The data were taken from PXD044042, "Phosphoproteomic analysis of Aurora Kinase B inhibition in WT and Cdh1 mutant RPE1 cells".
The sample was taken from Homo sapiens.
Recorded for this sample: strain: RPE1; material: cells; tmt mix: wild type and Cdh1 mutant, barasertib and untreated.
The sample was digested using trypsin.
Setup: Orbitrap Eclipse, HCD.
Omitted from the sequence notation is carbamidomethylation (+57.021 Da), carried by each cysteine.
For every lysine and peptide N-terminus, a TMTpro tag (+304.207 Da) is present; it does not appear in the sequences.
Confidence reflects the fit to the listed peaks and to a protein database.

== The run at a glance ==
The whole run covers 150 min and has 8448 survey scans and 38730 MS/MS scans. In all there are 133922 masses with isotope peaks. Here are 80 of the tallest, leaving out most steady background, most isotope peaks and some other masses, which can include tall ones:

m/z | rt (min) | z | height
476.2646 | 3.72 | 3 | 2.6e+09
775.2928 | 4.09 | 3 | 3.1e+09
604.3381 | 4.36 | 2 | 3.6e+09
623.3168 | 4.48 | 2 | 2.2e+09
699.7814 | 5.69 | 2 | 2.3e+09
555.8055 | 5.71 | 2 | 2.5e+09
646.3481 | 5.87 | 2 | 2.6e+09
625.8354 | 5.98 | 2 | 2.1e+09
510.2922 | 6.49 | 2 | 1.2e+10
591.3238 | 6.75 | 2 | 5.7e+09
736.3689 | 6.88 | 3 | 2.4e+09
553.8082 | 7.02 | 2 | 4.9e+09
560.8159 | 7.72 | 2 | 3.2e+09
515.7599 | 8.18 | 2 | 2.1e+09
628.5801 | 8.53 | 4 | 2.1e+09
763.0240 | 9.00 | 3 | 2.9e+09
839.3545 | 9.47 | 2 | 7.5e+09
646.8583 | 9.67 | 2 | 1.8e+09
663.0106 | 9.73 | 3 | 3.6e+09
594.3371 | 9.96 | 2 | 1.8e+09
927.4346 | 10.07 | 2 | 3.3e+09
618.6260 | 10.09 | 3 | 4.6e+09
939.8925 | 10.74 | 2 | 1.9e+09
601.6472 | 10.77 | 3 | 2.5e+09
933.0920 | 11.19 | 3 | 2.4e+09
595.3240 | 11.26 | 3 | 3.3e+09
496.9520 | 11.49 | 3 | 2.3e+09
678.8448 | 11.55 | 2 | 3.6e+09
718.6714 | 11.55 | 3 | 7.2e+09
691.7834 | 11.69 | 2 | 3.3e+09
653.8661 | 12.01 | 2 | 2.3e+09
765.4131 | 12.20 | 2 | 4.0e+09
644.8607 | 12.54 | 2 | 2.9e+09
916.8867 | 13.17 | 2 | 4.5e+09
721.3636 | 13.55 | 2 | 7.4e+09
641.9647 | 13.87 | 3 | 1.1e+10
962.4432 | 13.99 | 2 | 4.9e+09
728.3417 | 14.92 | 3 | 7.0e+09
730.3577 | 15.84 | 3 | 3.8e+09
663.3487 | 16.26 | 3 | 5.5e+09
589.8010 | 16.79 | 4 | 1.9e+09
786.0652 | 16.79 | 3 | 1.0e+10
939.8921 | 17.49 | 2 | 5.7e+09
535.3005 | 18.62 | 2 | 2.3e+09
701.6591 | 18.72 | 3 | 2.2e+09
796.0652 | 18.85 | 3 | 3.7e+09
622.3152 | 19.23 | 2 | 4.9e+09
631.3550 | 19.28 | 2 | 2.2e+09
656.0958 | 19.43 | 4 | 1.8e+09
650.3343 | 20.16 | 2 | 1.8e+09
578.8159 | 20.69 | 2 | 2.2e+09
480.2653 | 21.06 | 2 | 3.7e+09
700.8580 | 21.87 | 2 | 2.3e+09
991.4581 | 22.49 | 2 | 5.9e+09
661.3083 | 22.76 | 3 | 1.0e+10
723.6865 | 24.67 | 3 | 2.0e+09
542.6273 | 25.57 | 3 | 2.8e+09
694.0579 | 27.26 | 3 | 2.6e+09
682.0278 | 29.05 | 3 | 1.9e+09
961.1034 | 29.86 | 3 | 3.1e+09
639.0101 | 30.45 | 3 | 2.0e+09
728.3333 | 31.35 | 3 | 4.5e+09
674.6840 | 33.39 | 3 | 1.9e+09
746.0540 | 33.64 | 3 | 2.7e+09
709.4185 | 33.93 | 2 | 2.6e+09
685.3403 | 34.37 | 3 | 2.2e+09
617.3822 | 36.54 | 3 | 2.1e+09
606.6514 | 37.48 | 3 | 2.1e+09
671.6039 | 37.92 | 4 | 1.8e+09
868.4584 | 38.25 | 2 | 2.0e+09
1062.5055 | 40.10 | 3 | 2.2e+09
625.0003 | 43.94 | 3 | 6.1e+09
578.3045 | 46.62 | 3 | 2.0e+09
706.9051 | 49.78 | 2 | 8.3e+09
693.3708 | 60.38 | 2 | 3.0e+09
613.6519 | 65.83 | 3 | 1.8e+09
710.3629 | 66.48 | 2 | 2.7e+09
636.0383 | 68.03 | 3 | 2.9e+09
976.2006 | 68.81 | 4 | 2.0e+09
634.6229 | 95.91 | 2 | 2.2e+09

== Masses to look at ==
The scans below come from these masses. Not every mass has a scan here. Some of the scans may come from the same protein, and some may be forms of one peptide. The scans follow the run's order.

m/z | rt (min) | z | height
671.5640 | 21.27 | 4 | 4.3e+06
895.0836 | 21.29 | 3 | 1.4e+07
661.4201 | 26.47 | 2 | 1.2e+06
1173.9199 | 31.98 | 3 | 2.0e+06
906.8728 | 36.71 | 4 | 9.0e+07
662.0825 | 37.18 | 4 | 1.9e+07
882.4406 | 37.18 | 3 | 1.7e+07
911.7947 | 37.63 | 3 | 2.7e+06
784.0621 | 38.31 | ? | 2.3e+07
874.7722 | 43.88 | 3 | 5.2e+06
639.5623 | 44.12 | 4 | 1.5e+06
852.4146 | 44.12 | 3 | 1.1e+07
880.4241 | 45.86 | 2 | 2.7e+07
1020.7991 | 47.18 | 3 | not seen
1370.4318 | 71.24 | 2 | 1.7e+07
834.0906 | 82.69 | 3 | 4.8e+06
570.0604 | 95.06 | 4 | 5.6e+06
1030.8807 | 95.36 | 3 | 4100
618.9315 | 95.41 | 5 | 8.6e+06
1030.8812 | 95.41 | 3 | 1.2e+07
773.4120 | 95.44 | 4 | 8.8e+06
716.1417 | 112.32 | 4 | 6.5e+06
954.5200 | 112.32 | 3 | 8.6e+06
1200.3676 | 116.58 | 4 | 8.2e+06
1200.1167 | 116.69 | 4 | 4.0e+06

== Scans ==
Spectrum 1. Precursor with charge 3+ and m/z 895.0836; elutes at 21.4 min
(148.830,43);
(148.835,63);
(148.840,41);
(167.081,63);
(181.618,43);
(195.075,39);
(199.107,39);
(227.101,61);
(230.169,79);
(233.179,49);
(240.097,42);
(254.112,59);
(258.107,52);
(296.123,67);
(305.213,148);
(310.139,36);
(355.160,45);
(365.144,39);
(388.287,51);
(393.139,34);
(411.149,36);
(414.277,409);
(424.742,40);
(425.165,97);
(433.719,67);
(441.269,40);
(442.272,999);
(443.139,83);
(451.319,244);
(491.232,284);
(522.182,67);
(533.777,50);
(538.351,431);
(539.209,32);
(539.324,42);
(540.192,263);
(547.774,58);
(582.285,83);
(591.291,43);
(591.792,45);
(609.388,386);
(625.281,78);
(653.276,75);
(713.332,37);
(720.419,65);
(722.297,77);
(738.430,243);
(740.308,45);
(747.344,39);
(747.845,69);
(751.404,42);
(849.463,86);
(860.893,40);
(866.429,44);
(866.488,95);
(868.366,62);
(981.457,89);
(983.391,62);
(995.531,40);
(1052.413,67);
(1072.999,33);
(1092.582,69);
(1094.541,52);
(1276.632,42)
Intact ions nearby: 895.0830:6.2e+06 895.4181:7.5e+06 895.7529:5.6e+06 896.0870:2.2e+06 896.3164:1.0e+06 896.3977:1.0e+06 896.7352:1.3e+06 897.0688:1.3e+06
Best match: HPPDDDLSQDS[Phospho]PEQEASK (confidence 90%) or HPPDDDLS[Phospho]QDSPEQEASK (confidence 10%)
The site of the modification is ambiguous.
Source protein: Forkhead box protein J2 (FOXJ2, Q9P0K8)
Identified fragments under the best match:
(148.830,43) (none);
(148.835,63) (none);
(148.840,41) (none);
(167.081,63) (none);
(181.618,43) (none);
(195.075,39) (none);
(199.107,39) (PE-CO internal);
(227.101,61) (PE internal);
(230.169,79) (none);
(233.179,49) (none);
(240.097,42) (EQ-H2O internal);
(254.112,59) (none);
(258.107,52) (EQ internal);
(296.123,67) (none);
(305.213,148) (intact tag);
(310.139,36) (PPD internal);
(355.160,45) (PEQ internal);
(365.144,39) (none);
(388.287,51) (none);
(393.139,34) (none);
(411.149,36) (none);
(414.277,409) (a1);
(424.742,40) (y5-H2O^2);
(425.165,97) (PPDD internal);
(433.719,67) (b5^2);
(441.269,40) (none);
(442.272,999) (b1);
(443.139,83) (PDDD internal);
(451.319,244) (y1);
(491.232,284) (b6^2);
(522.182,67) (none);
(533.777,50) (none);
(538.351,431) (y2);
(539.209,32) (none);
(539.324,42) (b2);
(540.192,263) (PPDDD internal);
(547.774,58) (b7^2);
(582.285,83) (b8-H2O^2);
(591.291,43) (b8^2);
(591.792,45) (b8^2 isotope);
(609.388,386) (y3);
(625.281,78) (none);
(653.276,75) (PPDDDL internal);
(713.332,37) (none);
(720.419,65) (y4-H2O);
(722.297,77) (none);
(738.430,243) (y4);
(740.308,45) (none);
(747.344,39) (b11-H3PO4^2);
(747.845,69) (b11-H3PO4^2 isotope);
(751.404,42) (b4);
(849.463,86) (y5-NH3);
(860.893,40) (none);
(866.429,44) (b5);
(866.488,95) (y5);
(868.366,62) (none);
(981.457,89) (b6);
(983.391,62) (none);
(995.531,40) (y6);
(1052.413,67) (none);
(1072.999,33) (none);
(1092.582,69) (y7);
(1094.541,52) (b7);
(1276.632,42) (y9-H3PO4)

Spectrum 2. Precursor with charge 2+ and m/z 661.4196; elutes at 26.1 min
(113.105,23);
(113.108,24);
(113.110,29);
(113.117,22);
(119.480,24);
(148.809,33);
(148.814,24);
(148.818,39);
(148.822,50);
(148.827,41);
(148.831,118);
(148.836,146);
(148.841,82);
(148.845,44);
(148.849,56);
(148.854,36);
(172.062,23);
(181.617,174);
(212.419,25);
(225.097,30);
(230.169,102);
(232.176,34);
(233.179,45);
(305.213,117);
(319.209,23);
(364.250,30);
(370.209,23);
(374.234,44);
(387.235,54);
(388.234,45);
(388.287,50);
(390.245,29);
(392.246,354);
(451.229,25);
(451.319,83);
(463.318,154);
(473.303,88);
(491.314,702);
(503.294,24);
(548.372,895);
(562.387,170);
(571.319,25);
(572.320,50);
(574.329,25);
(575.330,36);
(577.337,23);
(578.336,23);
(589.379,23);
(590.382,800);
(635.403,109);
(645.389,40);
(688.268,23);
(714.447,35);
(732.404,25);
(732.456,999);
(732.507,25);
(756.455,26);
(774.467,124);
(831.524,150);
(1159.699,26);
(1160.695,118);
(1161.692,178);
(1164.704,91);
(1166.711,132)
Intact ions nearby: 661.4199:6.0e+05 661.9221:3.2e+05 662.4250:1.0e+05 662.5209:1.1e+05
Best match: TLAPSPK (confidence 90%)
Source protein: Mitotic checkpoint serine/threonine-protein kinase BUB1 (BUB1, O43683)
Identified fragments:
(113.105,23) (none);
(113.108,24) (none);
(113.110,29) (none);
(113.117,22) (none);
(119.480,24) (none);
(148.809,33) (none);
(148.814,24) (none);
(148.818,39) (none);
(148.822,50) (none);
(148.827,41) (none);
(148.831,118) (none);
(148.836,146) (none);
(148.841,82) (none);
(148.845,44) (none);
(148.849,56) (none);
(148.854,36) (none);
(172.062,23) (none);
(181.617,174) (none);
(212.419,25) (none);
(225.097,30) (none);
(230.169,102) (none);
(232.176,34) (none);
(233.179,45) (none);
(305.213,117) (intact tag);
(319.209,23) (none);
(364.250,30) (none);
(370.209,23) (none);
(374.234,44) (none);
(387.235,54) (none);
(388.234,45) (none);
(388.287,50) (none);
(390.245,29) (none);
(392.246,354) (none);
(451.229,25) (none);
(451.319,83) (y1);
(463.318,154) (none);
(473.303,88) (none);
(491.314,702) (none);
(503.294,24) (none);
(548.372,895) (y2);
(562.387,170) (a3);
(571.319,25) (none);
(572.320,50) (none);
(574.329,25) (none);
(575.330,36) (none);
(577.337,23) (none);
(578.336,23) (none);
(589.379,23) (none);
(590.382,800) (b3);
(635.403,109) (y3);
(645.389,40) (none);
(688.268,23) (none);
(714.447,35) (y4-H2O);
(732.404,25) (none);
(732.456,999) (y4);
(732.507,25) (none);
(756.455,26) (b5-H2O);
(774.467,124) (b5);
(831.524,150) (none);
(1159.699,26) (none);
(1160.695,118) (none);
(1161.692,178) (none);
(1164.704,91) (none);
(1166.711,132) (none)

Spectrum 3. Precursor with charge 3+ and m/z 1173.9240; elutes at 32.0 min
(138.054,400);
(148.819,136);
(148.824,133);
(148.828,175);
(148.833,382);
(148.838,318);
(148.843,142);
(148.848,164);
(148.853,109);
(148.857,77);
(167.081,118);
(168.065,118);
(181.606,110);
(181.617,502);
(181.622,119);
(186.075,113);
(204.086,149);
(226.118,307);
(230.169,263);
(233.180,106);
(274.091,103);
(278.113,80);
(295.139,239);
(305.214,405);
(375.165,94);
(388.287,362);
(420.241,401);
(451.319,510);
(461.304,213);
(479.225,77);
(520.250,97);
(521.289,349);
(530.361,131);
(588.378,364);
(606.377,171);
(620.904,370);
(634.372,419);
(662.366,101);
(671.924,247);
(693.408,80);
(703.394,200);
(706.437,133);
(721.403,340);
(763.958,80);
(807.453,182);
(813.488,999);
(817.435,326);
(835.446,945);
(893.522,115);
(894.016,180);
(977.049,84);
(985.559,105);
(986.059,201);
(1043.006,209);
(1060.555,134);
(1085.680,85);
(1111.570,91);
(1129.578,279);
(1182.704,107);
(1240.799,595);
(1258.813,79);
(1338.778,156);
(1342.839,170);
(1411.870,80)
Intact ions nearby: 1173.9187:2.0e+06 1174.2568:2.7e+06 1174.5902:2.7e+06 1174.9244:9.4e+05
Best match: DTLSNPQS[Phospho]PQPSPYNS[Phospho]PKPQHK (confidence 95%)
Source protein: E3 ubiquitin-protein ligase NEDD4-like (NEDD4L, Q96PU5)
Identified fragments:
(138.054,400) (none);
(148.819,136) (none);
(148.824,133) (none);
(148.828,175) (none);
(148.833,382) (none);
(148.838,318) (none);
(148.843,142) (none);
(148.848,164) (none);
(148.853,109) (none);
(148.857,77) (none);
(167.081,118) (none);
(168.065,118) (none);
(181.606,110) (none);
(181.617,502) (none);
(181.622,119) (none);
(186.075,113) (none);
(204.086,149) (none);
(226.118,307) (PQ internal);
(230.169,263) (none);
(233.180,106) (none);
(274.091,103) (none);
(278.113,80) (YN internal);
(295.139,239) (none);
(305.214,405) (intact tag);
(375.165,94) (PYN internal);
(388.287,362) (none);
(420.241,401) (b1);
(451.319,510) (y1);
(461.304,213) (none);
(479.225,77) (none);
(520.250,97) (none);
(521.289,349) (b2);
(530.361,131) (PK internal);
(588.378,364) (y2);
(606.377,171) (a3);
(620.904,370) (none);
(634.372,419) (b3);
(662.366,101) (none);
(671.924,247) (y6^2);
(693.408,80) (a4);
(703.394,200) (b4-H2O);
(706.437,133) (y7-H3PO4^2);
(721.403,340) (b4);
(763.958,80) (none);
(807.453,182) (a5);
(813.488,999) (y4);
(817.435,326) (b5-H2O);
(835.446,945) (b5);
(893.522,115) (y10-H3PO4^2);
(894.016,180) (y10-H3PO4^2 isotope);
(977.049,84) (none);
(985.559,105) (y12-H3PO4^2);
(986.059,201) (y12-H3PO4^2 isotope);
(1043.006,209) (none);
(1060.555,134) (b7);
(1085.680,85) (none);
(1111.570,91) (none);
(1129.578,279) (b8-H3PO4);
(1182.704,107) (none);
(1240.799,595) (none);
(1258.813,79) (none);
(1338.778,156) (none);
(1342.839,170) (y6);
(1411.870,80) (y7-H3PO4)

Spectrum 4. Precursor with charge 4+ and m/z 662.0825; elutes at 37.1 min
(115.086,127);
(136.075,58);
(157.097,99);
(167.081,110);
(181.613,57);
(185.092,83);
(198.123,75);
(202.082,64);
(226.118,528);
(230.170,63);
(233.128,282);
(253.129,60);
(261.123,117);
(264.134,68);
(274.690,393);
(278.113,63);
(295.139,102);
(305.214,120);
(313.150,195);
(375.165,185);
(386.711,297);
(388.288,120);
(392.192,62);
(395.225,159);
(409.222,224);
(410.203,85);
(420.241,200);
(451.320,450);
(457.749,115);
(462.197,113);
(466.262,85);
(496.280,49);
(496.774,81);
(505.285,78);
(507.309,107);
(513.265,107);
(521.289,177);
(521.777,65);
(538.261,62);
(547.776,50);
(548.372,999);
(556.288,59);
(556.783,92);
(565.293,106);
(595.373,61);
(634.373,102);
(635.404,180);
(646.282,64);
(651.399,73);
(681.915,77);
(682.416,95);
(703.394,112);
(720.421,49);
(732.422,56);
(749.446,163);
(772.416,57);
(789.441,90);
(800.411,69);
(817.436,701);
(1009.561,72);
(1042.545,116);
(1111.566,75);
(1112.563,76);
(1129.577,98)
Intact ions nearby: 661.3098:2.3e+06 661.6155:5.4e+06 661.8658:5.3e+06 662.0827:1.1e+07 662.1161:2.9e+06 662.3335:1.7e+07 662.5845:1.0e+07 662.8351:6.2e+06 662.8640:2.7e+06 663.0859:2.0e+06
Against scan 3, this peptide measures about 874.45 Da lighter. Shared peaks include scan 3's b1, b2, b3 and y1.
Best match: DTLS[Phospho]NPQSPQPSPYNSPK (confidence 98%)
Source protein: E3 ubiquitin-protein ligase NEDD4-like (NEDD4L, Q96PU5)
Identified fragments:
(115.086,127) (none);
(136.075,58) (imm. Y);
(157.097,99) (SP-CO internal);
(167.081,110) (SP-H2O internal);
(181.613,57) (none);
(185.092,83) (SP internal);
(198.123,75) (PQ-CO internal);
(202.082,64) (NS internal);
(226.118,528) (PQ internal);
(230.170,63) (none);
(233.128,282) (PY-CO internal);
(253.129,60) (none);
(261.123,117) (PY internal);
(264.134,68) (none);
(274.690,393) (y2^2);
(278.113,63) (YN internal);
(295.139,102) (PQS-H2O internal);
(305.214,120) (intact tag);
(313.150,195) (PQS internal);
(375.165,185) (PYN internal);
(386.711,297) (none);
(388.288,120) (none);
(392.192,62) (none);
(395.225,159) (none);
(409.222,224) (none);
(410.203,85) (PQSP internal);
(420.241,200) (b1);
(451.320,450) (y1);
(457.749,115) (none);
(462.197,113) (SPYN internal);
(466.262,85) (none);
(496.280,49) (y6-H2O^2);
(496.774,81) (y6-NH3^2);
(505.285,78) (y6^2);
(507.309,107) (none);
(513.265,107) (none);
(521.289,177) (b2);
(521.777,65) (none);
(538.261,62) (PQSPQ internal);
(547.776,50) (none);
(548.372,999) (y2);
(556.288,59) (none);
(556.783,92) (none);
(565.293,106) (none);
(595.373,61) (none);
(634.373,102) (b3);
(635.404,180) (y3);
(646.282,64) (PSPYNS internal);
(651.399,73) (none);
(681.915,77) (none);
(682.416,95) (none);
(703.394,112) (b4-H3PO4);
(720.421,49) (none);
(732.422,56) (y4-NH3);
(749.446,163) (y4);
(772.416,57) (none);
(789.441,90) (none);
(800.411,69) (none);
(817.436,701) (y12^2);
(1009.561,72) (y6);
(1042.545,116) (b7-H3PO4);
(1111.566,75) (none);
(1112.563,76) (none);
(1129.577,98) (b8-H3PO4)

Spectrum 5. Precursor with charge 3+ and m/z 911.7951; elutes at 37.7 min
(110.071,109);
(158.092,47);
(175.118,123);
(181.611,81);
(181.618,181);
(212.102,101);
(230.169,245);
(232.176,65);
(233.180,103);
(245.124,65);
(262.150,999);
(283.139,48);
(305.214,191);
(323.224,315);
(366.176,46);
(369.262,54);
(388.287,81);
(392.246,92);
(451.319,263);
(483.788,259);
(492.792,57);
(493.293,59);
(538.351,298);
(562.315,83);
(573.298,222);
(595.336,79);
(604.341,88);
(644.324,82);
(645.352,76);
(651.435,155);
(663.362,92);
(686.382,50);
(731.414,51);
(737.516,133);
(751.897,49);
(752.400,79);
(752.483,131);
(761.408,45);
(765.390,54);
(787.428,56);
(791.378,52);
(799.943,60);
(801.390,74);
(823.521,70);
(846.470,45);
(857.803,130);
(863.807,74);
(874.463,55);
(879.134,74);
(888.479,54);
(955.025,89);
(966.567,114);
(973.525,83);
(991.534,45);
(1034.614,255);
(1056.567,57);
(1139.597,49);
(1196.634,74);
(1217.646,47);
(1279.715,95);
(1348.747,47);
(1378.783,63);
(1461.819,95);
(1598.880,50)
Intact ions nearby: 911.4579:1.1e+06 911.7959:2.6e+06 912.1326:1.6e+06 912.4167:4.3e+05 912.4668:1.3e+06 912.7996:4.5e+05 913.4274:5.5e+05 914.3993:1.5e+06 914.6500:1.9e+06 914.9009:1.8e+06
Best match: KCS[Phospho]PGS[Phospho]PTDPNATLSK as its M+1 isotope (confidence 80%) or KCS[Phospho]PGSPT[Phospho]DPNATLSK as its M+1 isotope (confidence 5%)
The site of the modification is ambiguous.
Source protein: Forkhead box protein J2 (FOXJ2, Q9P0K8)
Identified fragments under the best match:
(110.071,109) (none);
(158.092,47) (none);
(175.118,123) (none);
(181.611,81) (none);
(181.618,181) (none);
(212.102,101) (none);
(230.169,245) (none);
(232.176,65) (none);
(233.180,103) (none);
(245.124,65) (none);
(262.150,999) (none);
(283.139,48) (PNA internal);
(305.214,191) (intact tag);
(323.224,315) (none);
(366.176,46) (none);
(369.262,54) (b1^2);
(388.287,81) (none);
(392.246,92) (none);
(451.319,263) (y1);
(483.788,259) (b3-H3PO4^2);
(492.792,57) (none);
(493.293,59) (none);
(538.351,298) (y2);
(562.315,83) (none);
(573.298,222) (none);
(595.336,79) (none);
(604.341,88) (none);
(644.324,82) (b6-H3PO4^2);
(645.352,76) (none);
(651.435,155) (y3);
(663.362,92) (none);
(686.382,50) (none);
(731.414,51) (none);
(737.516,133) (b1);
(751.897,49) (none);
(752.400,79) (none);
(752.483,131) (y4);
(761.408,45) (none);
(765.390,54) (none);
(787.428,56) (none);
(791.378,52) (none);
(799.943,60) (none);
(801.390,74) (none);
(823.521,70) (y5);
(846.470,45) (none);
(857.803,130) (none);
(863.807,74) (none);
(874.463,55) (none);
(879.134,74) (none);
(888.479,54) (none);
(955.025,89) (none);
(966.567,114) (b3-H3PO4);
(973.525,83) (none);
(991.534,45) (none);
(1034.614,255) (y7);
(1056.567,57) (none);
(1139.597,49) (none);
(1196.634,74) (none);
(1217.646,47) (none);
(1279.715,95) (none);
(1348.747,47) (none);
(1378.783,63) (none);
(1461.819,95) (none);
(1598.880,50) (none)

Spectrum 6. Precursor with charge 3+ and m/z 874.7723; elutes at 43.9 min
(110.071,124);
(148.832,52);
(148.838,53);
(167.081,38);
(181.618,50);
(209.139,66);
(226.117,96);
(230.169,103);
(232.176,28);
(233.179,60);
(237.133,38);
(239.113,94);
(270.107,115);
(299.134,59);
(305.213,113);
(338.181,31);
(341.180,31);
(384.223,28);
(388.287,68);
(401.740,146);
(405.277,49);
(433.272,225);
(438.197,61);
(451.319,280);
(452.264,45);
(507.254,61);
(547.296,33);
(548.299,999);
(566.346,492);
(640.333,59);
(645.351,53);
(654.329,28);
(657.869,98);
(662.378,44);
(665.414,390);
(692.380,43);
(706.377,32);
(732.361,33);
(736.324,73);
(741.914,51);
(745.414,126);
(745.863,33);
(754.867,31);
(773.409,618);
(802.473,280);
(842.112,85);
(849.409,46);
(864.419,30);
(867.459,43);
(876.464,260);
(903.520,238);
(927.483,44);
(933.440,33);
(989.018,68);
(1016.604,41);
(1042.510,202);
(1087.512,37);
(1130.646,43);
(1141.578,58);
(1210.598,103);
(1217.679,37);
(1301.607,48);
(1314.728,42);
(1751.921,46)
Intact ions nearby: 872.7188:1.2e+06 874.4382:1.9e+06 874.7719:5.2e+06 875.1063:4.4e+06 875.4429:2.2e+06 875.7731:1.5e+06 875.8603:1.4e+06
Best match: QDPQPGDVS[Phospho]PSNITHVDK (confidence 99%)
Source protein: Mastermind-like domain-containing protein 1 (MAMLD1, Q13495)
Identified fragments:
(110.071,124) (imm. H);
(148.832,52) (none);
(148.838,53) (none);
(167.081,38) (none);
(181.618,50) (none);
(209.139,66) (HV-CO internal);
(226.117,96) (PQ internal);
(230.169,103) (none);
(232.176,28) (none);
(233.179,60) (none);
(237.133,38) (HV internal);
(239.113,94) (TH internal);
(270.107,115) (PGD internal);
(299.134,59) (PSN internal);
(305.213,113) (intact tag);
(338.181,31) (THV internal);
(341.180,31) (none);
(384.223,28) (none);
(388.287,68) (none);
(401.740,146) (y4^2);
(405.277,49) (a1);
(433.272,225) (b1);
(438.197,61) (DPQP internal);
(451.319,280) (y1);
(452.264,45) (y5^2);
(507.254,61) (none);
(547.296,33) (none);
(548.299,999) (b2);
(566.346,492) (y2);
(640.333,59) (none);
(645.351,53) (b3);
(654.329,28) (none);
(657.869,98) (y9^2);
(662.378,44) (none);
(665.414,390) (y3);
(692.380,43) (y10-H3PO4^2);
(706.377,32) (none);
(732.361,33) (y10-H2O^2);
(736.324,73) (none);
(741.914,51) (y11-H3PO4^2);
(745.414,126) (a4);
(745.863,33) (none);
(754.867,31) (none);
(773.409,618) (b4);
(802.473,280) (y4);
(842.112,85) (parent-H3PO4^3);
(849.409,46) (none);
(864.419,30) (none);
(867.459,43) (none);
(876.464,260) (y14-H3PO4^2);
(903.520,238) (y5);
(927.483,44) (b6);
(933.440,33) (none);
(989.018,68) (y16-H3PO4^2);
(1016.604,41) (y6);
(1042.510,202) (b7);
(1087.512,37) (none);
(1130.646,43) (y7);
(1141.578,58) (b8);
(1210.598,103) (b9-H3PO4);
(1217.679,37) (y8);
(1301.607,48) (none);
(1314.728,42) (y9);
(1751.921,46) (y14-H3PO4)

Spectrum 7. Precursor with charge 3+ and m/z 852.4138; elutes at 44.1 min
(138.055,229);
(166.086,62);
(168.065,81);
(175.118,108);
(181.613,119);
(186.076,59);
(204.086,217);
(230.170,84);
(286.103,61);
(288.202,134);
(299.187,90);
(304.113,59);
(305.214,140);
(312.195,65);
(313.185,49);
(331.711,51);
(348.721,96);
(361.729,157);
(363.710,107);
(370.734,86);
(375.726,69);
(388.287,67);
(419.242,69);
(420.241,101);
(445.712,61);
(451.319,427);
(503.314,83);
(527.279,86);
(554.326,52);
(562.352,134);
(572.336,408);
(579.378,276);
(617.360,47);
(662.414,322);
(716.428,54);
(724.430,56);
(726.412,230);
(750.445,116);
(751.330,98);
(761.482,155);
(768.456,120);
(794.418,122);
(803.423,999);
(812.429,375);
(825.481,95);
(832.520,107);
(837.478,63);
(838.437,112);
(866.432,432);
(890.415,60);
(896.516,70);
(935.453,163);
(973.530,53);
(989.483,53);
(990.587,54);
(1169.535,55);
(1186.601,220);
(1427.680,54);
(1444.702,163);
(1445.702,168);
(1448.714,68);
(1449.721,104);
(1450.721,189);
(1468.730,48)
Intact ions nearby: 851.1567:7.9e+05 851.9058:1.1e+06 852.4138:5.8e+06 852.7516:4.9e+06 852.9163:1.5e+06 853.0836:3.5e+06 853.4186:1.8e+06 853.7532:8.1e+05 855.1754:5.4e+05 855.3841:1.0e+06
Best match: PTS[Phospho]PVSTDSNMSAAVM[Oxidation]QK (confidence 98%)
Source protein: Roundabout homolog 1 (ROBO1, Q9Y6N7)
Identified fragments:
(138.055,229) (none);
(166.086,62) (none);
(168.065,81) (none);
(175.118,108) (none);
(181.613,119) (none);
(186.076,59) (none);
(204.086,217) (none);
(230.170,84) (none);
(286.103,61) (STD-H2O internal);
(288.202,134) (none);
(299.187,90) (none);
(304.113,59) (STD internal);
(305.214,140) (intact tag);
(312.195,65) (none);
(313.185,49) (none);
(331.711,51) (y3-CH4SO^2);
(348.721,96) (none);
(361.729,157) (none);
(363.710,107) (y3^2);
(370.734,86) (none);
(375.726,69) (none);
(388.287,67) (none);
(419.242,69) (none);
(420.241,101) (none);
(445.712,61) (none);
(451.319,427) (y1);
(503.314,83) (b2);
(527.279,86) (none);
(554.326,52) (none);
(562.352,134) (y2-NH3);
(572.336,408) (b3-H3PO4);
(579.378,276) (y2);
(617.360,47) (none);
(662.414,322) (y3-CH4SO);
(716.428,54) (none);
(724.430,56) (none);
(726.412,230) (y3);
(750.445,116) (none);
(751.330,98) (none);
(761.482,155) (y4-CH4SO);
(768.456,120) (b5-H3PO4);
(794.418,122) (none);
(803.423,999) (none);
(812.429,375) (none);
(825.481,95) (y4);
(832.520,107) (y5-CH4SO);
(837.478,63) (none);
(838.437,112) (a5);
(866.432,432) (b5);
(890.415,60) (none);
(896.516,70) (y5);
(935.453,163) (b6-H2O);
(973.530,53) (none);
(989.483,53) (none);
(990.587,54) (y7-CH4SO);
(1169.535,55) (b8);
(1186.601,220) (none);
(1427.680,54) (none);
(1444.702,163) (none);
(1445.702,168) (none);
(1448.714,68) (none);
(1449.721,104) (none);
(1450.721,189) (none);
(1468.730,48) (none)

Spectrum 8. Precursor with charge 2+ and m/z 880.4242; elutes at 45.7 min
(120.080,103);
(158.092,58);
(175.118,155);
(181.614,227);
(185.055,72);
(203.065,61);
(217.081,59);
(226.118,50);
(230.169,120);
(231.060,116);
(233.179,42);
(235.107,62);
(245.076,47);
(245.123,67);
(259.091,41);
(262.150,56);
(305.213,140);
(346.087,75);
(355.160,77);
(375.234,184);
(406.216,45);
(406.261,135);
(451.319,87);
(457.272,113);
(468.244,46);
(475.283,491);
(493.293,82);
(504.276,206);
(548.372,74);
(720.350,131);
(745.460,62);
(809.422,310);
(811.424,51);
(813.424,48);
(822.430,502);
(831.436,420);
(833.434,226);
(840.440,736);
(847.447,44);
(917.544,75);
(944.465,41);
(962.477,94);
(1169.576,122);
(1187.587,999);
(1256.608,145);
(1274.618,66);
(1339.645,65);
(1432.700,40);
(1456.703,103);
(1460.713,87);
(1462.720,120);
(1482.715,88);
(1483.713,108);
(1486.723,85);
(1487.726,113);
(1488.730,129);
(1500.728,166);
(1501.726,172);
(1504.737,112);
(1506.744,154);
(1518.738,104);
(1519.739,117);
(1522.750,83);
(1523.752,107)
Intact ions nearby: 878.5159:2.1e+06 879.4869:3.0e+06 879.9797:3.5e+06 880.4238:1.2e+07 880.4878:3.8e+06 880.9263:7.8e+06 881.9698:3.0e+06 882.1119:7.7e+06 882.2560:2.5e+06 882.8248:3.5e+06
Best match: TS[Phospho]PQELSEELSR (confidence 99%)
Source protein: E3 ubiquitin-protein ligase NEDD4-like (NEDD4L, Q96PU5)
Identified fragments:
(120.080,103) (none);
(158.092,58) (y1-NH3);
(175.118,155) (y1);
(181.614,227) (none);
(185.055,72) (none);
(203.065,61) (none);
(217.081,59) (none);
(226.118,50) (none);
(230.169,120) (none);
(231.060,116) (none);
(233.179,42) (none);
(235.107,62) (none);
(245.076,47) (none);
(245.123,67) (y2-NH3);
(259.091,41) (none);
(262.150,56) (y2);
(305.213,140) (intact tag);
(346.087,75) (none);
(355.160,77) (PQE internal);
(375.234,184) (y3);
(406.216,45) (none);
(406.261,135) (b1);
(451.319,87) (none);
(457.272,113) (none);
(468.244,46) (PQEL internal);
(475.283,491) (b2-H3PO4);
(493.293,82) (none);
(504.276,206) (y4);
(548.372,74) (none);
(720.350,131) (y6);
(745.460,62) (none);
(809.422,310) (none);
(811.424,51) (none);
(813.424,48) (none);
(822.430,502) (none);
(831.436,420) (parent-H3PO4^2);
(833.434,226) (y7);
(840.440,736) (none);
(847.447,44) (none);
(917.544,75) (none);
(944.465,41) (y8-H2O);
(962.477,94) (y8);
(1169.576,122) (y10-H2O);
(1187.587,999) (y10);
(1256.608,145) (y11-H3PO4);
(1274.618,66) (none);
(1339.645,65) (none);
(1432.700,40) (none);
(1456.703,103) (none);
(1460.713,87) (none);
(1462.720,120) (none);
(1482.715,88) (none);
(1483.713,108) (none);
(1486.723,85) (none);
(1487.726,113) (none);
(1488.730,129) (none);
(1500.728,166) (none);
(1501.726,172) (none);
(1504.737,112) (none);
(1506.744,154) (none);
(1518.738,104) (none);
(1519.739,117) (none);
(1522.750,83) (none);
(1523.752,107) (none)

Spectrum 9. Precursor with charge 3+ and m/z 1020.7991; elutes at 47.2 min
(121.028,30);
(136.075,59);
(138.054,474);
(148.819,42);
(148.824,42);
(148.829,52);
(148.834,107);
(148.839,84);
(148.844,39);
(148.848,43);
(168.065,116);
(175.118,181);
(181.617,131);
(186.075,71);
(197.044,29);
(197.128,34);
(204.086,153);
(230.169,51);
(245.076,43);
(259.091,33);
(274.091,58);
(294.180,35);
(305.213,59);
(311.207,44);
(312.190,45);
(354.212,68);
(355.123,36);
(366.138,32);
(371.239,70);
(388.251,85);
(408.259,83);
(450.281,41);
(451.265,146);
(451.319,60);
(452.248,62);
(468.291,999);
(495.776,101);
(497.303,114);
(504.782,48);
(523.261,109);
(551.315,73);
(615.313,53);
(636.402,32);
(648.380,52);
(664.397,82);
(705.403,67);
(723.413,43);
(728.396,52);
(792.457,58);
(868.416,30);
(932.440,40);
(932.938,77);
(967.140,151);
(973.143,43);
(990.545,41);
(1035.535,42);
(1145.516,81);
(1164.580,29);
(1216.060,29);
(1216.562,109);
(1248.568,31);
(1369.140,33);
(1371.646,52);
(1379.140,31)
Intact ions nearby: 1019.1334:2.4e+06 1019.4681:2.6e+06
Best match: M[Oxidation]YLQQDELEEEEDERGPT[Phospho]PPVR (confidence 90%)
Source protein: Roundabout homolog 1 (ROBO1, Q9Y6N7)
Identified fragments:
(121.028,30) (none);
(136.075,59) (imm. Y);
(138.054,474) (none);
(148.819,42) (none);
(148.824,42) (none);
(148.829,52) (none);
(148.834,107) (none);
(148.839,84) (none);
(148.844,39) (none);
(148.848,43) (none);
(168.065,116) (none);
(175.118,181) (y1);
(181.617,131) (none);
(186.075,71) (none);
(197.044,29) (none);
(197.128,34) (none);
(204.086,153) (none);
(230.169,51) (none);
(245.076,43) (none);
(259.091,33) (none);
(274.091,58) (none);
(294.180,35) (PPV internal);
(305.213,59) (intact tag);
(311.207,44) (none);
(312.190,45) (none);
(354.212,68) (y3-NH3);
(355.123,36) (none);
(366.138,32) (none);
(371.239,70) (y3);
(388.251,85) (none);
(408.259,83) (none);
(450.281,41) (y4-H2O);
(451.265,146) (y4-NH3);
(451.319,60) (none);
(452.248,62) (b1);
(468.291,999) (y4);
(495.776,101) (y9-H3PO4^2);
(497.303,114) (none);
(504.782,48) (none);
(523.261,109) (none);
(551.315,73) (b2-CH4SO);
(615.313,53) (b2);
(636.402,32) (none);
(648.380,52) (y6-H3PO4);
(664.397,82) (b3-CH4SO);
(705.403,67) (y7-H3PO4);
(723.413,43) (none);
(728.396,52) (b3);
(792.457,58) (b4-CH4SO);
(868.416,30) (none);
(932.440,40) (y16-H3PO4^2);
(932.938,77) (y16-H3PO4^2 isotope);
(967.140,151) (none);
(973.143,43) (none);
(990.545,41) (y9-H3PO4);
(1035.535,42) (b6-CH4SO);
(1145.516,81) (none);
(1164.580,29) (b7-CH4SO);
(1216.060,29) (none);
(1216.562,109) (none);
(1248.568,31) (none);
(1369.140,33) (none);
(1371.646,52) (none);
(1379.140,31) (none)

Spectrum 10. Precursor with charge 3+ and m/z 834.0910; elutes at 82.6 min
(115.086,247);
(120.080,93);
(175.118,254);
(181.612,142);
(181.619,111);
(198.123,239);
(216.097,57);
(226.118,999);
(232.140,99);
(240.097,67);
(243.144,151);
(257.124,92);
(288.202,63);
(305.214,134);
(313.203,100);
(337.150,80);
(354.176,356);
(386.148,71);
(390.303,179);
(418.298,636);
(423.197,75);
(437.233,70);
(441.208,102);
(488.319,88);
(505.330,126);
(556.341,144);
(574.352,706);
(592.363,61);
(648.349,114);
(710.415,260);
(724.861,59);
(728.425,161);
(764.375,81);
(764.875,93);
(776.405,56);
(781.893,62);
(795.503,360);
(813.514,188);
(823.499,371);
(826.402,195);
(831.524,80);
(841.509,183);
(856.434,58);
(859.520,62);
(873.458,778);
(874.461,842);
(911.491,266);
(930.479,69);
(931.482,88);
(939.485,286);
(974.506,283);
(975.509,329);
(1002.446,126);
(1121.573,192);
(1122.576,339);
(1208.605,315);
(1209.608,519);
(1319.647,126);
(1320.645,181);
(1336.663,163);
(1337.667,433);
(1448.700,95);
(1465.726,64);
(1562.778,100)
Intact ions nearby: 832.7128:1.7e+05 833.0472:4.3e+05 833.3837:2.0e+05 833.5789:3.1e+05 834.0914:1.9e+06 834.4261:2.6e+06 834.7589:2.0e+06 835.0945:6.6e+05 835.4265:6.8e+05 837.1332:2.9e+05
Best match: LSS[Phospho]PGLPQQSFTPQCSLIR (confidence 99%)
Source protein: Mastermind-like domain-containing protein 1 (MAMLD1, Q13495)
Identified fragments:
(115.086,247) (none);
(120.080,93) (imm. F);
(175.118,254) (y1);
(181.612,142) (none);
(181.619,111) (none);
(198.123,239) (none);
(216.097,57) (none);
(226.118,999) (none);
(232.140,99) (none);
(240.097,67) (none);
(243.144,151) (none);
(257.124,92) (none);
(288.202,63) (y2);
(305.214,134) (intact tag);
(313.203,100) (none);
(337.150,80) (none);
(354.176,356) (PQQ internal);
(386.148,71) (PQC internal);
(390.303,179) (a1);
(418.298,636) (b1);
(423.197,75) (none);
(437.233,70) (y7^2);
(441.208,102) (PQQS internal);
(488.319,88) (y4);
(505.330,126) (b2);
(556.341,144) (none);
(574.352,706) (b3-H3PO4);
(592.363,61) (none);
(648.349,114) (y5);
(710.415,260) (none);
(724.861,59) (none);
(728.425,161) (b5-H3PO4);
(764.375,81) (none);
(764.875,93) (none);
(776.405,56) (y6);
(781.893,62) (none);
(795.503,360) (none);
(813.514,188) (none);
(823.499,371) (none);
(826.402,195) (b5);
(831.524,80) (none);
(841.509,183) (b6-H3PO4);
(856.434,58) (y7-NH3);
(859.520,62) (none);
(873.458,778) (y7);
(874.461,842) (y7 isotope);
(911.491,266) (a6);
(930.479,69) (none);
(931.482,88) (none);
(939.485,286) (b6);
(974.506,283) (y8);
(975.509,329) (y8 isotope);
(1002.446,126) (none);
(1121.573,192) (y9);
(1122.576,339) (none);
(1208.605,315) (y10);
(1209.608,519) (none);
(1319.647,126) (y11-NH3);
(1320.645,181) (y11-NH3 isotope);
(1336.663,163) (y11);
(1337.667,433) (none);
(1448.700,95) (none);
(1465.726,64) (none);
(1562.778,100) (none)

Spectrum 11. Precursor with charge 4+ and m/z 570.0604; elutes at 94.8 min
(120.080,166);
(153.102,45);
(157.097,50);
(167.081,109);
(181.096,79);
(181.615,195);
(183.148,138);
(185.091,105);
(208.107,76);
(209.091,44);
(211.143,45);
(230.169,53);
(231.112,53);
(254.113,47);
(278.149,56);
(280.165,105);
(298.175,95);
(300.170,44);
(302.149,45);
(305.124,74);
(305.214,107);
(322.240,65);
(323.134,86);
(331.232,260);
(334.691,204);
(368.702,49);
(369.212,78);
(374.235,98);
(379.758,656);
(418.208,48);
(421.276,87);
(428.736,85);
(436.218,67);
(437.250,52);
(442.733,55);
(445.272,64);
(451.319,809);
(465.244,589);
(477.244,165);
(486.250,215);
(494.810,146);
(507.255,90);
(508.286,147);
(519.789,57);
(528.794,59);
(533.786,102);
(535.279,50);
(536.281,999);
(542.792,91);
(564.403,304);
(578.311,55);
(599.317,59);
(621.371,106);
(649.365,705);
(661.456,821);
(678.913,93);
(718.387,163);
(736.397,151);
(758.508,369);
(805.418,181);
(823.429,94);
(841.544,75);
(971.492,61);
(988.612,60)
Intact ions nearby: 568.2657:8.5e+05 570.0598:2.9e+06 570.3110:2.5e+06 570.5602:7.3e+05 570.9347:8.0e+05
Best match: CALSSPSLAFT[Phospho]PPIK (confidence 98%)
Source protein: Nucleoporin NUP35 (NUP35, Q8NFH5)
Identified fragments:
(120.080,166) (imm. F);
(153.102,45) (none);
(157.097,50) (SP-CO internal);
(167.081,109) (SP-H2O internal);
(181.096,79) (none);
(181.615,195) (none);
(183.148,138) (PI-CO internal);
(185.091,105) (SP internal);
(208.107,76) (none);
(209.091,44) (none);
(211.143,45) (PI internal);
(230.169,53) (none);
(231.112,53) (none);
(254.113,47) (none);
(278.149,56) (none);
(280.165,105) (PSL-H2O internal);
(298.175,95) (PSL internal);
(300.170,44) (none);
(302.149,45) (none);
(305.124,74) (none);
(305.214,107) (intact tag);
(322.240,65) (none);
(323.134,86) (none);
(331.232,260) (y3^2);
(334.691,204) (none);
(368.702,49) (none);
(369.212,78) (PSLA internal);
(374.235,98) (none);
(379.758,656) (y4^2);
(418.208,48) (none);
(421.276,87) (y5-H3PO4^2);
(428.736,85) (none);
(436.218,67) (none);
(437.250,52) (a1);
(442.733,55) (none);
(445.272,64) (none);
(451.319,809) (y1);
(465.244,589) (b1);
(477.244,165) (none);
(486.250,215) (none);
(494.810,146) (y6-H3PO4^2);
(507.255,90) (none);
(508.286,147) (a2);
(519.789,57) (none);
(528.794,59) (none);
(533.786,102) (none);
(535.279,50) (none);
(536.281,999) (b2);
(542.792,91) (none);
(564.403,304) (y2);
(578.311,55) (none);
(599.317,59) (none);
(621.371,106) (a3);
(649.365,705) (b3);
(661.456,821) (y3);
(678.913,93) (y10-H3PO4^2);
(718.387,163) (b4-H2O);
(736.397,151) (b4);
(758.508,369) (y4);
(805.418,181) (b5-H2O);
(823.429,94) (b5);
(841.544,75) (y5-H3PO4);
(971.492,61) (none);
(988.612,60) (y6-H3PO4)

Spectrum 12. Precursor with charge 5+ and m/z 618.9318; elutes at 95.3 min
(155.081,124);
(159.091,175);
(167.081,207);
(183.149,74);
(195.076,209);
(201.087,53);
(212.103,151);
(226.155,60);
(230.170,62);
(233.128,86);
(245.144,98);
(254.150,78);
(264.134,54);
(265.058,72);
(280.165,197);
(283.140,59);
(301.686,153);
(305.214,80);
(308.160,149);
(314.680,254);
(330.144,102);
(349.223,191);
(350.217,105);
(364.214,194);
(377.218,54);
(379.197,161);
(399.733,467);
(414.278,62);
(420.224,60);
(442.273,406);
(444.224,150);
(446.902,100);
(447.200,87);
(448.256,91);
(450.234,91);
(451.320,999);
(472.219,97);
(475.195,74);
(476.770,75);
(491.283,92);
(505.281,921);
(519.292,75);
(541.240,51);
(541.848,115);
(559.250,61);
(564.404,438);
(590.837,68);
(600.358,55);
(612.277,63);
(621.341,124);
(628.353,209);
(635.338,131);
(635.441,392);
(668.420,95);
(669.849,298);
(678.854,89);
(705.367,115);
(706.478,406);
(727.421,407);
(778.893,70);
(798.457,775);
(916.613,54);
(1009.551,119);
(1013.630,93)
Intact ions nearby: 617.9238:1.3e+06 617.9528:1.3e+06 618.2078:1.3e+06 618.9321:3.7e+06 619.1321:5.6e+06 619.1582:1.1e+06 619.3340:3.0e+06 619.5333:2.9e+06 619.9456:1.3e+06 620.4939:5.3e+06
Best match: HWVAPGGPYSAETPGVPS[Phospho]PIAALK (confidence 98%)
Source protein: Interferon regulatory factor 2-binding protein 1 (IRF2BP1, Q8IU81)
Identified fragments:
(155.081,124) (PG internal);
(159.091,175) (imm. W);
(167.081,207) (none);
(183.149,74) (none);
(195.076,209) (none);
(201.087,53) (AE internal);
(212.103,151) (PGG internal);
(226.155,60) (none);
(230.170,62) (none);
(233.128,86) (none);
(245.144,98) (none);
(254.150,78) (PGV internal);
(264.134,54) (none);
(265.058,72) (PS[Phospho] internal);
(280.165,197) (none);
(283.140,59) (APGG internal);
(301.686,153) (none);
(305.214,80) (intact tag);
(308.160,149) (none);
(314.680,254) (b2^2);
(330.144,102) (none);
(349.223,191) (none);
(350.217,105) (none);
(364.214,194) (b3^2);
(377.218,54) (none);
(379.197,161) (none);
(399.733,467) (b4^2);
(414.278,62) (a1);
(420.224,60) (none);
(442.273,406) (b1);
(444.224,150) (none);
(446.902,100) (none);
(447.200,87) (none);
(448.256,91) (b5^2);
(450.234,91) (none);
(451.320,999) (y1);
(472.219,97) (PGGPY internal);
(475.195,74) (PS[Phospho]PI internal);
(476.770,75) (b6^2);
(491.283,92) (none);
(505.281,921) (b7^2);
(519.292,75) (none);
(541.240,51) (none);
(541.848,115) (y8-H3PO4^2);
(559.250,61) (PGGPYS internal);
(564.404,438) (y2);
(590.837,68) (y8^2);
(600.358,55) (a2);
(612.277,63) (none);
(621.341,124) (none);
(628.353,209) (b2);
(635.338,131) (b9^2);
(635.441,392) (y3);
(668.420,95) (y11-H3PO4^2);
(669.849,298) (b10-H2O^2);
(678.854,89) (b10^2);
(705.367,115) (b11-H2O^2);
(706.478,406) (y4);
(727.421,407) (b3);
(778.893,70) (b12^2);
(798.457,775) (b4);
(916.613,54) (y6);
(1009.551,119) (b7);
(1013.630,93) (none)

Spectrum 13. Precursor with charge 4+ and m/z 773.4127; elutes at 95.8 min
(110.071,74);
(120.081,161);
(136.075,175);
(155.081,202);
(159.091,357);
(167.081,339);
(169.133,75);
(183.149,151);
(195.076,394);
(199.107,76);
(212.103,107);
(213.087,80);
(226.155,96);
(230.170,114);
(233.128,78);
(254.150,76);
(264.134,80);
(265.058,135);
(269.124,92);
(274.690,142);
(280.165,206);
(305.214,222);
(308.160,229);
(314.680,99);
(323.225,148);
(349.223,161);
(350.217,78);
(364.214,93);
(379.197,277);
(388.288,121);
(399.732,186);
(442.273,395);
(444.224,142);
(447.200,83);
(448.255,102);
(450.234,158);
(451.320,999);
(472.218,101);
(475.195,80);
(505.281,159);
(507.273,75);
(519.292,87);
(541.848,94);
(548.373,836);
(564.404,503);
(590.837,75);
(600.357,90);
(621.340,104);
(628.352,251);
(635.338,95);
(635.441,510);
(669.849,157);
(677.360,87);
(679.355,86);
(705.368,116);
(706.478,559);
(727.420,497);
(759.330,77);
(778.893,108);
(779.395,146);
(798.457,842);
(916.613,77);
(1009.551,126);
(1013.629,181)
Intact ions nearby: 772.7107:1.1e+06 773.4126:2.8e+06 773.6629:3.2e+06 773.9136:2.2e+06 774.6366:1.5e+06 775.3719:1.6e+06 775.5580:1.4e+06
Same neutral mass as scan 12, in a different charge state. The peaks in common include scan 12's b9^2, b12^2, y1, y2, y3, y4, y6 and y8^2.
Best match: HWVAPGGPYSAETPGVPS[Phospho]PIAALK (confidence 85%) or HWVAPGGPYS[Phospho]AETPGVPSPIAALK (confidence 10%)
The site of the modification is ambiguous.
Source protein: Interferon regulatory factor 2-binding protein 1 (IRF2BP1, Q8IU81)
Identified fragments under the best match:
(110.071,74) (imm. H);
(120.081,161) (none);
(136.075,175) (imm. Y);
(155.081,202) (PG internal);
(159.091,357) (imm. W);
(167.081,339) (none);
(169.133,75) (none);
(183.149,151) (none);
(195.076,394) (none);
(199.107,76) (TP internal);
(212.103,107) (PGG internal);
(213.087,80) (none);
(226.155,96) (none);
(230.170,114) (none);
(233.128,78) (none);
(254.150,76) (PGV internal);
(264.134,80) (none);
(265.058,135) (PS[Phospho] internal);
(269.124,92) (none);
(274.690,142) (none);
(280.165,206) (none);
(305.214,222) (intact tag);
(308.160,229) (none);
(314.680,99) (b2^2);
(323.225,148) (none);
(349.223,161) (none);
(350.217,78) (none);
(364.214,93) (b3^2);
(379.197,277) (none);
(388.288,121) (none);
(399.732,186) (b4^2);
(442.273,395) (b1);
(444.224,142) (none);
(447.200,83) (none);
(448.255,102) (b5^2);
(450.234,158) (none);
(451.320,999) (y1);
(472.218,101) (PGGPY internal);
(475.195,80) (PS[Phospho]PI internal);
(505.281,159) (b7^2);
(507.273,75) (none);
(519.292,87) (none);
(541.848,94) (y8-H3PO4^2);
(548.373,836) (none);
(564.404,503) (y2);
(590.837,75) (y8^2);
(600.357,90) (a2);
(621.340,104) (none);
(628.352,251) (b2);
(635.338,95) (b9^2);
(635.441,510) (y3);
(669.849,157) (b10-H2O^2);
(677.360,87) (none);
(679.355,86) (none);
(705.368,116) (b11-H2O^2);
(706.478,559) (y4);
(727.420,497) (b3);
(759.330,77) (none);
(778.893,108) (b12^2);
(779.395,146) (b12^2 isotope);
(798.457,842) (b4);
(916.613,77) (y6);
(1009.551,126) (b7);
(1013.629,181) (none)

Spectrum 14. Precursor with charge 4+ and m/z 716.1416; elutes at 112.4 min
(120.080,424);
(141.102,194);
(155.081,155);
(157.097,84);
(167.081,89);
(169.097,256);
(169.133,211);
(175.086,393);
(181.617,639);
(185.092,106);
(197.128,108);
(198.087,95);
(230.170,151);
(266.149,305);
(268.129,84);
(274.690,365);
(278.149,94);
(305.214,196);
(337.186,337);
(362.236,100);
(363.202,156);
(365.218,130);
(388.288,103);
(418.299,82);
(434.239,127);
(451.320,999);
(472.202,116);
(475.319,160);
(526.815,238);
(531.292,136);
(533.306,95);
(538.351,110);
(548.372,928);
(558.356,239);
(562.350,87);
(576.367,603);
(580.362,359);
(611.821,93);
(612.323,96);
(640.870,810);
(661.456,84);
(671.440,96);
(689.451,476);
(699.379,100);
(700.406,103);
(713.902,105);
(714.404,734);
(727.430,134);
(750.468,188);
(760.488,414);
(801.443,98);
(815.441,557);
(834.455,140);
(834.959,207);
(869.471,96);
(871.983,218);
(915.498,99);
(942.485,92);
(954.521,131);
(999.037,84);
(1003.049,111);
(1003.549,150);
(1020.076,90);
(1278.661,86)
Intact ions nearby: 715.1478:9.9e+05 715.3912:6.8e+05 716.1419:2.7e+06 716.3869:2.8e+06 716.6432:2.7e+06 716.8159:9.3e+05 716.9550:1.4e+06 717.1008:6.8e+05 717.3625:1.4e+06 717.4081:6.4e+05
Best match: GLTLAPGLS[Phospho]PARPLFGSDFEK (confidence 85%) or another sequence or form (confidence 15%)
Source protein: Interferon regulatory factor 2-binding protein 1 (IRF2BP1, Q8IU81)
Identified fragments:
(120.080,424) (imm. F);
(141.102,194) (none);
(155.081,155) (none);
(157.097,84) (none);
(167.081,89) (none);
(169.097,256) (none);
(169.133,211) (none);
(175.086,393) (none);
(181.617,639) (none);
(185.092,106) (none);
(197.128,108) (none);
(198.087,95) (none);
(230.170,151) (none);
(266.149,305) (none);
(268.129,84) (none);
(274.690,365) (none);
(278.149,94) (none);
(305.214,196) (intact tag);
(337.186,337) (none);
(362.236,100) (b1);
(363.202,156) (none);
(365.218,130) (none);
(388.288,103) (none);
(418.299,82) (none);
(434.239,127) (none);
(451.320,999) (y1);
(472.202,116) (none);
(475.319,160) (b2);
(526.815,238) (none);
(531.292,136) (none);
(533.306,95) (none);
(538.351,110) (none);
(548.372,928) (a3);
(558.356,239) (b3-H2O);
(562.350,87) (y2-H2O);
(576.367,603) (b3);
(580.362,359) (y2);
(611.821,93) (none);
(612.323,96) (none);
(640.870,810) (none);
(661.456,84) (a4);
(671.440,96) (b4-H2O);
(689.451,476) (b4);
(699.379,100) (none);
(700.406,103) (none);
(713.902,105) (none);
(714.404,734) (none);
(727.430,134) (y3);
(750.468,188) (none);
(760.488,414) (b5);
(801.443,98) (none);
(815.441,557) (none);
(834.455,140) (y12^2);
(834.959,207) (y12^2 isotope);
(869.471,96) (none);
(871.983,218) (none);
(915.498,99) (none);
(942.485,92) (none);
(954.521,131) (parent^3);
(999.037,84) (none);
(1003.049,111) (none);
(1003.549,150) (none);
(1020.076,90) (none);
(1278.661,86) (none)

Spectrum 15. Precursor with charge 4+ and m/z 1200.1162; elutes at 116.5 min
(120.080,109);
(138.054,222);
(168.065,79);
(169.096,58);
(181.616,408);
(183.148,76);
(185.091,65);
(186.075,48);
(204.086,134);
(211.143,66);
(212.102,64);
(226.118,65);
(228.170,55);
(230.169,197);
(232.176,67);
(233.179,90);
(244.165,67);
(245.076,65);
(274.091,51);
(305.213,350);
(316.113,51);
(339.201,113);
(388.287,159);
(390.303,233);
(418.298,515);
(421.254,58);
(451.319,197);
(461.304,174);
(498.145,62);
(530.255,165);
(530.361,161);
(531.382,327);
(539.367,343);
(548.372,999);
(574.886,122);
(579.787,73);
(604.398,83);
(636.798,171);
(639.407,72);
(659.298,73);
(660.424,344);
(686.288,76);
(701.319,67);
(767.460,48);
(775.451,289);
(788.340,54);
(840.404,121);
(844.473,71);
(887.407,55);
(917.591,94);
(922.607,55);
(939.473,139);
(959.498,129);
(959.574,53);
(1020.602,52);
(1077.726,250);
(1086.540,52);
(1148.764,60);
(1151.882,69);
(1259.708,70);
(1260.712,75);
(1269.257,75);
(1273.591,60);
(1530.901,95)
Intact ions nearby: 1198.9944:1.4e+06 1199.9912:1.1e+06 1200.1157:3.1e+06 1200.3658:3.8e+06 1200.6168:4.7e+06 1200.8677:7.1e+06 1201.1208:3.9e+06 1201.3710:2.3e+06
Best match: LLEDS[Phospho]DSEDEAAPS[Phospho]PLQPALRPNPTAILDEAPKPK (confidence 55%) or LLEDS[Phospho]DS[Phospho]EDEAAPSPLQPALRPNPTAILDEAPKPK (confidence 15%) or LLEDSDS[Phospho]EDEAAPS[Phospho]PLQPALRPNPTAILDEAPKPK (confidence 10%) or LLEDS[Phospho]DSEDEAAPSPLQPALRPNPT[Phospho]AILDEAPKPK (confidence 5%) or another sequence or form (confidence 15%)
The site of the modification is ambiguous.
Source protein: Splicing factor YJU2 (YJU2, Q9BW85)
Identified fragments under the best match:
(120.080,109) (none);
(138.054,222) (none);
(168.065,79) (none);
(169.096,58) (AP internal);
(181.616,408) (none);
(183.148,76) (PL-CO internal);
(185.091,65) (none);
(186.075,48) (none);
(204.086,134) (none);
(211.143,66) (PL internal);
(212.102,64) (PN internal);
(226.118,65) (QP internal);
(228.170,55) (none);
(230.169,197) (none);
(232.176,67) (none);
(233.179,90) (none);
(244.165,67) (none);
(245.076,65) (ED internal);
(274.091,51) (none);
(305.213,350) (intact tag);
(316.113,51) (DEA internal);
(339.201,113) (PLQ internal);
(388.287,159) (none);
(390.303,233) (a1);
(418.298,515) (b1);
(421.254,58) (none);
(451.319,197) (y1);
(461.304,174) (none);
(498.145,62) (none);
(530.255,165) (none);
(530.361,161) (y2-H2O);
(531.382,327) (b2);
(539.367,343) (y4^2);
(548.372,999) (y2);
(574.886,122) (y5^2);
(579.787,73) (none);
(604.398,83) (none);
(636.798,171) (none);
(639.407,72) (y6^2);
(659.298,73) (none);
(660.424,344) (b3);
(686.288,76) (none);
(701.319,67) (none);
(767.460,48) (none);
(775.451,289) (b4);
(788.340,54) (none);
(840.404,121) (none);
(844.473,71) (b5-H3PO4);
(887.407,55) (none);
(917.591,94) (none);
(922.607,55) (none);
(939.473,139) (none);
(959.498,129) (b6-H3PO4);
(959.574,53) (none);
(1020.602,52) (none);
(1077.726,250) (y4);
(1086.540,52) (none);
(1148.764,60) (y5);
(1151.882,69) (none);
(1259.708,70) (none);
(1260.712,75) (none);
(1269.257,75) (none);
(1273.591,60) (none);
(1530.901,95) (none)

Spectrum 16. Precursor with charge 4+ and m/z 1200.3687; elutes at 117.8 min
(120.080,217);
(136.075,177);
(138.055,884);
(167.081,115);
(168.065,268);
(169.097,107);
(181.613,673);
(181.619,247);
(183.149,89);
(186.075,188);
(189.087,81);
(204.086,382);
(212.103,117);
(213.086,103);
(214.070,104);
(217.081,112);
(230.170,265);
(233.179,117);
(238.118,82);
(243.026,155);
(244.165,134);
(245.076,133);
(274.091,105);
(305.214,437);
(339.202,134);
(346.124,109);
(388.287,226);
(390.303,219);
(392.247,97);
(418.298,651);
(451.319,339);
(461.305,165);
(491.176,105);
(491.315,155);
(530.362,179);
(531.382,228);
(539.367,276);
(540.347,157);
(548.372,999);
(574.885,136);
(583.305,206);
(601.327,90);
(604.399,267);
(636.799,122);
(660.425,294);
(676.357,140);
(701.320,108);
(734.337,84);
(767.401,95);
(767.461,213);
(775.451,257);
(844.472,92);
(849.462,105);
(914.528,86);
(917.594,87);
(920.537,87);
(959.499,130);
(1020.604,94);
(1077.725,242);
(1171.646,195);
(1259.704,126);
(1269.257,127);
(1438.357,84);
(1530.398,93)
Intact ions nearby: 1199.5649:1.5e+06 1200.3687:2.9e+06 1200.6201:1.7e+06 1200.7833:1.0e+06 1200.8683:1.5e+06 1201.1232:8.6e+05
Best match: LLEDS[Phospho]DSEDEAAPS[Phospho]PLQPALRPNPTAILDEAPKPK as its M+1 isotope (confidence 55%) or LLEDS[Phospho]DS[Phospho]EDEAAPSPLQPALRPNPTAILDEAPKPK as its M+1 isotope (confidence 15%) or LLEDSDS[Phospho]EDEAAPS[Phospho]PLQPALRPNPTAILDEAPKPK as its M+1 isotope (confidence 10%) or LLEDS[Phospho]DSEDEAAPSPLQPALRPNPT[Phospho]AILDEAPKPK as its M+1 isotope (confidence 5%) or another sequence or form (confidence 15%)
The site of the modification is ambiguous.
Source protein: Splicing factor YJU2 (YJU2, Q9BW85)
Identified fragments under the best match:
(120.080,217) (none);
(136.075,177) (none);
(138.055,884) (none);
(167.081,115) (none);
(168.065,268) (none);
(169.097,107) (none);
(181.613,673) (none);
(181.619,247) (none);
(183.149,89) (none);
(186.075,188) (none);
(189.087,81) (none);
(204.086,382) (none);
(212.103,117) (none);
(213.086,103) (none);
(214.070,104) (none);
(217.081,112) (none);
(230.170,265) (none);
(233.179,117) (none);
(238.118,82) (none);
(243.026,155) (none);
(244.165,134) (none);
(245.076,133) (none);
(274.091,105) (none);
(305.214,437) (intact tag);
(339.202,134) (PLQ internal);
(346.124,109) (none);
(388.287,226) (none);
(390.303,219) (a1);
(392.247,97) (none);
(418.298,651) (b1);
(451.319,339) (y1);
(461.305,165) (none);
(491.176,105) (none);
(491.315,155) (none);
(530.362,179) (y2-H2O);
(531.382,228) (b2);
(539.367,276) (y4^2);
(540.347,157) (none);
(548.372,999) (y2);
(574.885,136) (y5^2);
(583.305,206) (none);
(601.327,90) (none);
(604.399,267) (none);
(636.799,122) (none);
(660.425,294) (b3);
(676.357,140) (none);
(701.320,108) (none);
(734.337,84) (none);
(767.401,95) (none);
(767.461,213) (none);
(775.451,257) (b4);
(844.472,92) (b5-H3PO4);
(849.462,105) (none);
(914.528,86) (none);
(917.594,87) (none);
(920.537,87) (none);
(959.499,130) (b6-H3PO4);
(1020.604,94) (none);
(1077.725,242) (y4);
(1171.646,195) (none);
(1259.704,126) (none);
(1269.257,127) (none);
(1438.357,84) (none);
(1530.398,93) (none)

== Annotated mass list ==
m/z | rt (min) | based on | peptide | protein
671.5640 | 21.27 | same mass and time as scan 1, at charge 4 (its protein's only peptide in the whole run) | HPPDDDLSQDS[Phospho]PEQEASK (site uncertain) | FOXJ2 (rests on one peptide)
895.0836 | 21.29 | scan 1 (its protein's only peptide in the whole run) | HPPDDDLSQDS[Phospho]PEQEASK (site uncertain) | FOXJ2 (rests on one peptide)
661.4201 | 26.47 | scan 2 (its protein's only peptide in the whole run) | TLAPSPK | BUB1 (rests on one peptide)
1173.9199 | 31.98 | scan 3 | DTLSNPQS[Phospho]PQPSPYNS[Phospho]PKPQHK | NEDD4L
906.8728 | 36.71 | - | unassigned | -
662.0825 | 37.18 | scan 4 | DTLS[Phospho]NPQSPQPSPYNSPK | NEDD4L
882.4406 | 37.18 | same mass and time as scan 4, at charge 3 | DTLS[Phospho]NPQSPQPSPYNSPK | NEDD4L
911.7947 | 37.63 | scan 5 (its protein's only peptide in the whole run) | KCS[Phospho]PGS[Phospho]PTDPNATLSK as its M+1 isotope (site uncertain) | FOXJ2 (rests on one peptide)
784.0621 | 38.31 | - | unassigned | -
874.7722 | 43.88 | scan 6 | QDPQPGDVS[Phospho]PSNITHVDK | MAMLD1
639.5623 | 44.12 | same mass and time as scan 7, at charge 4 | PTS[Phospho]PVSTDSNMSAAVM[Oxidation]QK | ROBO1
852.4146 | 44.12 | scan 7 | PTS[Phospho]PVSTDSNMSAAVM[Oxidation]QK | ROBO1
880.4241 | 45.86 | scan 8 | TS[Phospho]PQELSEELSR | NEDD4L
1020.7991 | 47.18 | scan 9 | M[Oxidation]YLQQDELEEEEDERGPT[Phospho]PPVR | ROBO1
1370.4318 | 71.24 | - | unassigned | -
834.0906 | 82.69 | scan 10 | LSS[Phospho]PGLPQQSFTPQCSLIR | MAMLD1
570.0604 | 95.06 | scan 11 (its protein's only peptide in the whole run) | CALSSPSLAFT[Phospho]PPIK | NUP35 (rests on one peptide)
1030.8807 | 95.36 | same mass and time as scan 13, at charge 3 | HWVAPGGPYSAETPGVPS[Phospho]PIAALK (site uncertain) | IRF2BP1
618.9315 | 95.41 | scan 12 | HWVAPGGPYSAETPGVPS[Phospho]PIAALK | IRF2BP1
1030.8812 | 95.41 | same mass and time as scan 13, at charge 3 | HWVAPGGPYSAETPGVPS[Phospho]PIAALK (site uncertain) | IRF2BP1
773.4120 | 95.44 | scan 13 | HWVAPGGPYSAETPGVPS[Phospho]PIAALK (site uncertain) | IRF2BP1
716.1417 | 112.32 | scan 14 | GLTLAPGLS[Phospho]PARPLFGSDFEK | IRF2BP1
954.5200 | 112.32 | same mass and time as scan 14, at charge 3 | GLTLAPGLS[Phospho]PARPLFGSDFEK | IRF2BP1
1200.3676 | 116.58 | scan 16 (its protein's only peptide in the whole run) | LLEDS[Phospho]DSEDEAAPS[Phospho]PLQPALRPNPTAILDEAPKPK as its M+1 isotope (site uncertain) | YJU2 (rests on one peptide)
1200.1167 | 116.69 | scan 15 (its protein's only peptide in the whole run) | LLEDS[Phospho]DSEDEAAPS[Phospho]PLQPALRPNPTAILDEAPKPK (site uncertain) | YJU2 (rests on one peptide)

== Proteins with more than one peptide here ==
- Scans 1 and 5: 2 peptides of Forkhead box protein J2 (FOXJ2, Q9P0K8). These scans cover residues 41-56 and 154-171 of its 574 residues.
- Scans 3, 4 and 8: 3 peptides of E3 ubiquitin-protein ligase NEDD4-like (NEDD4L, Q96PU5). These scans cover residues 302-313 and 472-493 of its 975 residues.
- Scans 6 and 10: 2 peptides of Mastermind-like domain-containing protein 1 (MAMLD1, Q13495). These scans cover residues 463-481 and 668-685 of its 774 residues.
- Scans 7 and 9: 2 peptides of Roundabout homolog 1 (ROBO1, Q9Y6N7). These scans cover residues 1223-1244 and 1440-1457 of its 1651 residues.
- Scans 12, 13 and 14: 2 peptides of Interferon regulatory factor 2-binding protein 1 (IRF2BP1, Q8IU81). These scans cover residues 178-198 and 404-427 of its 584 residues.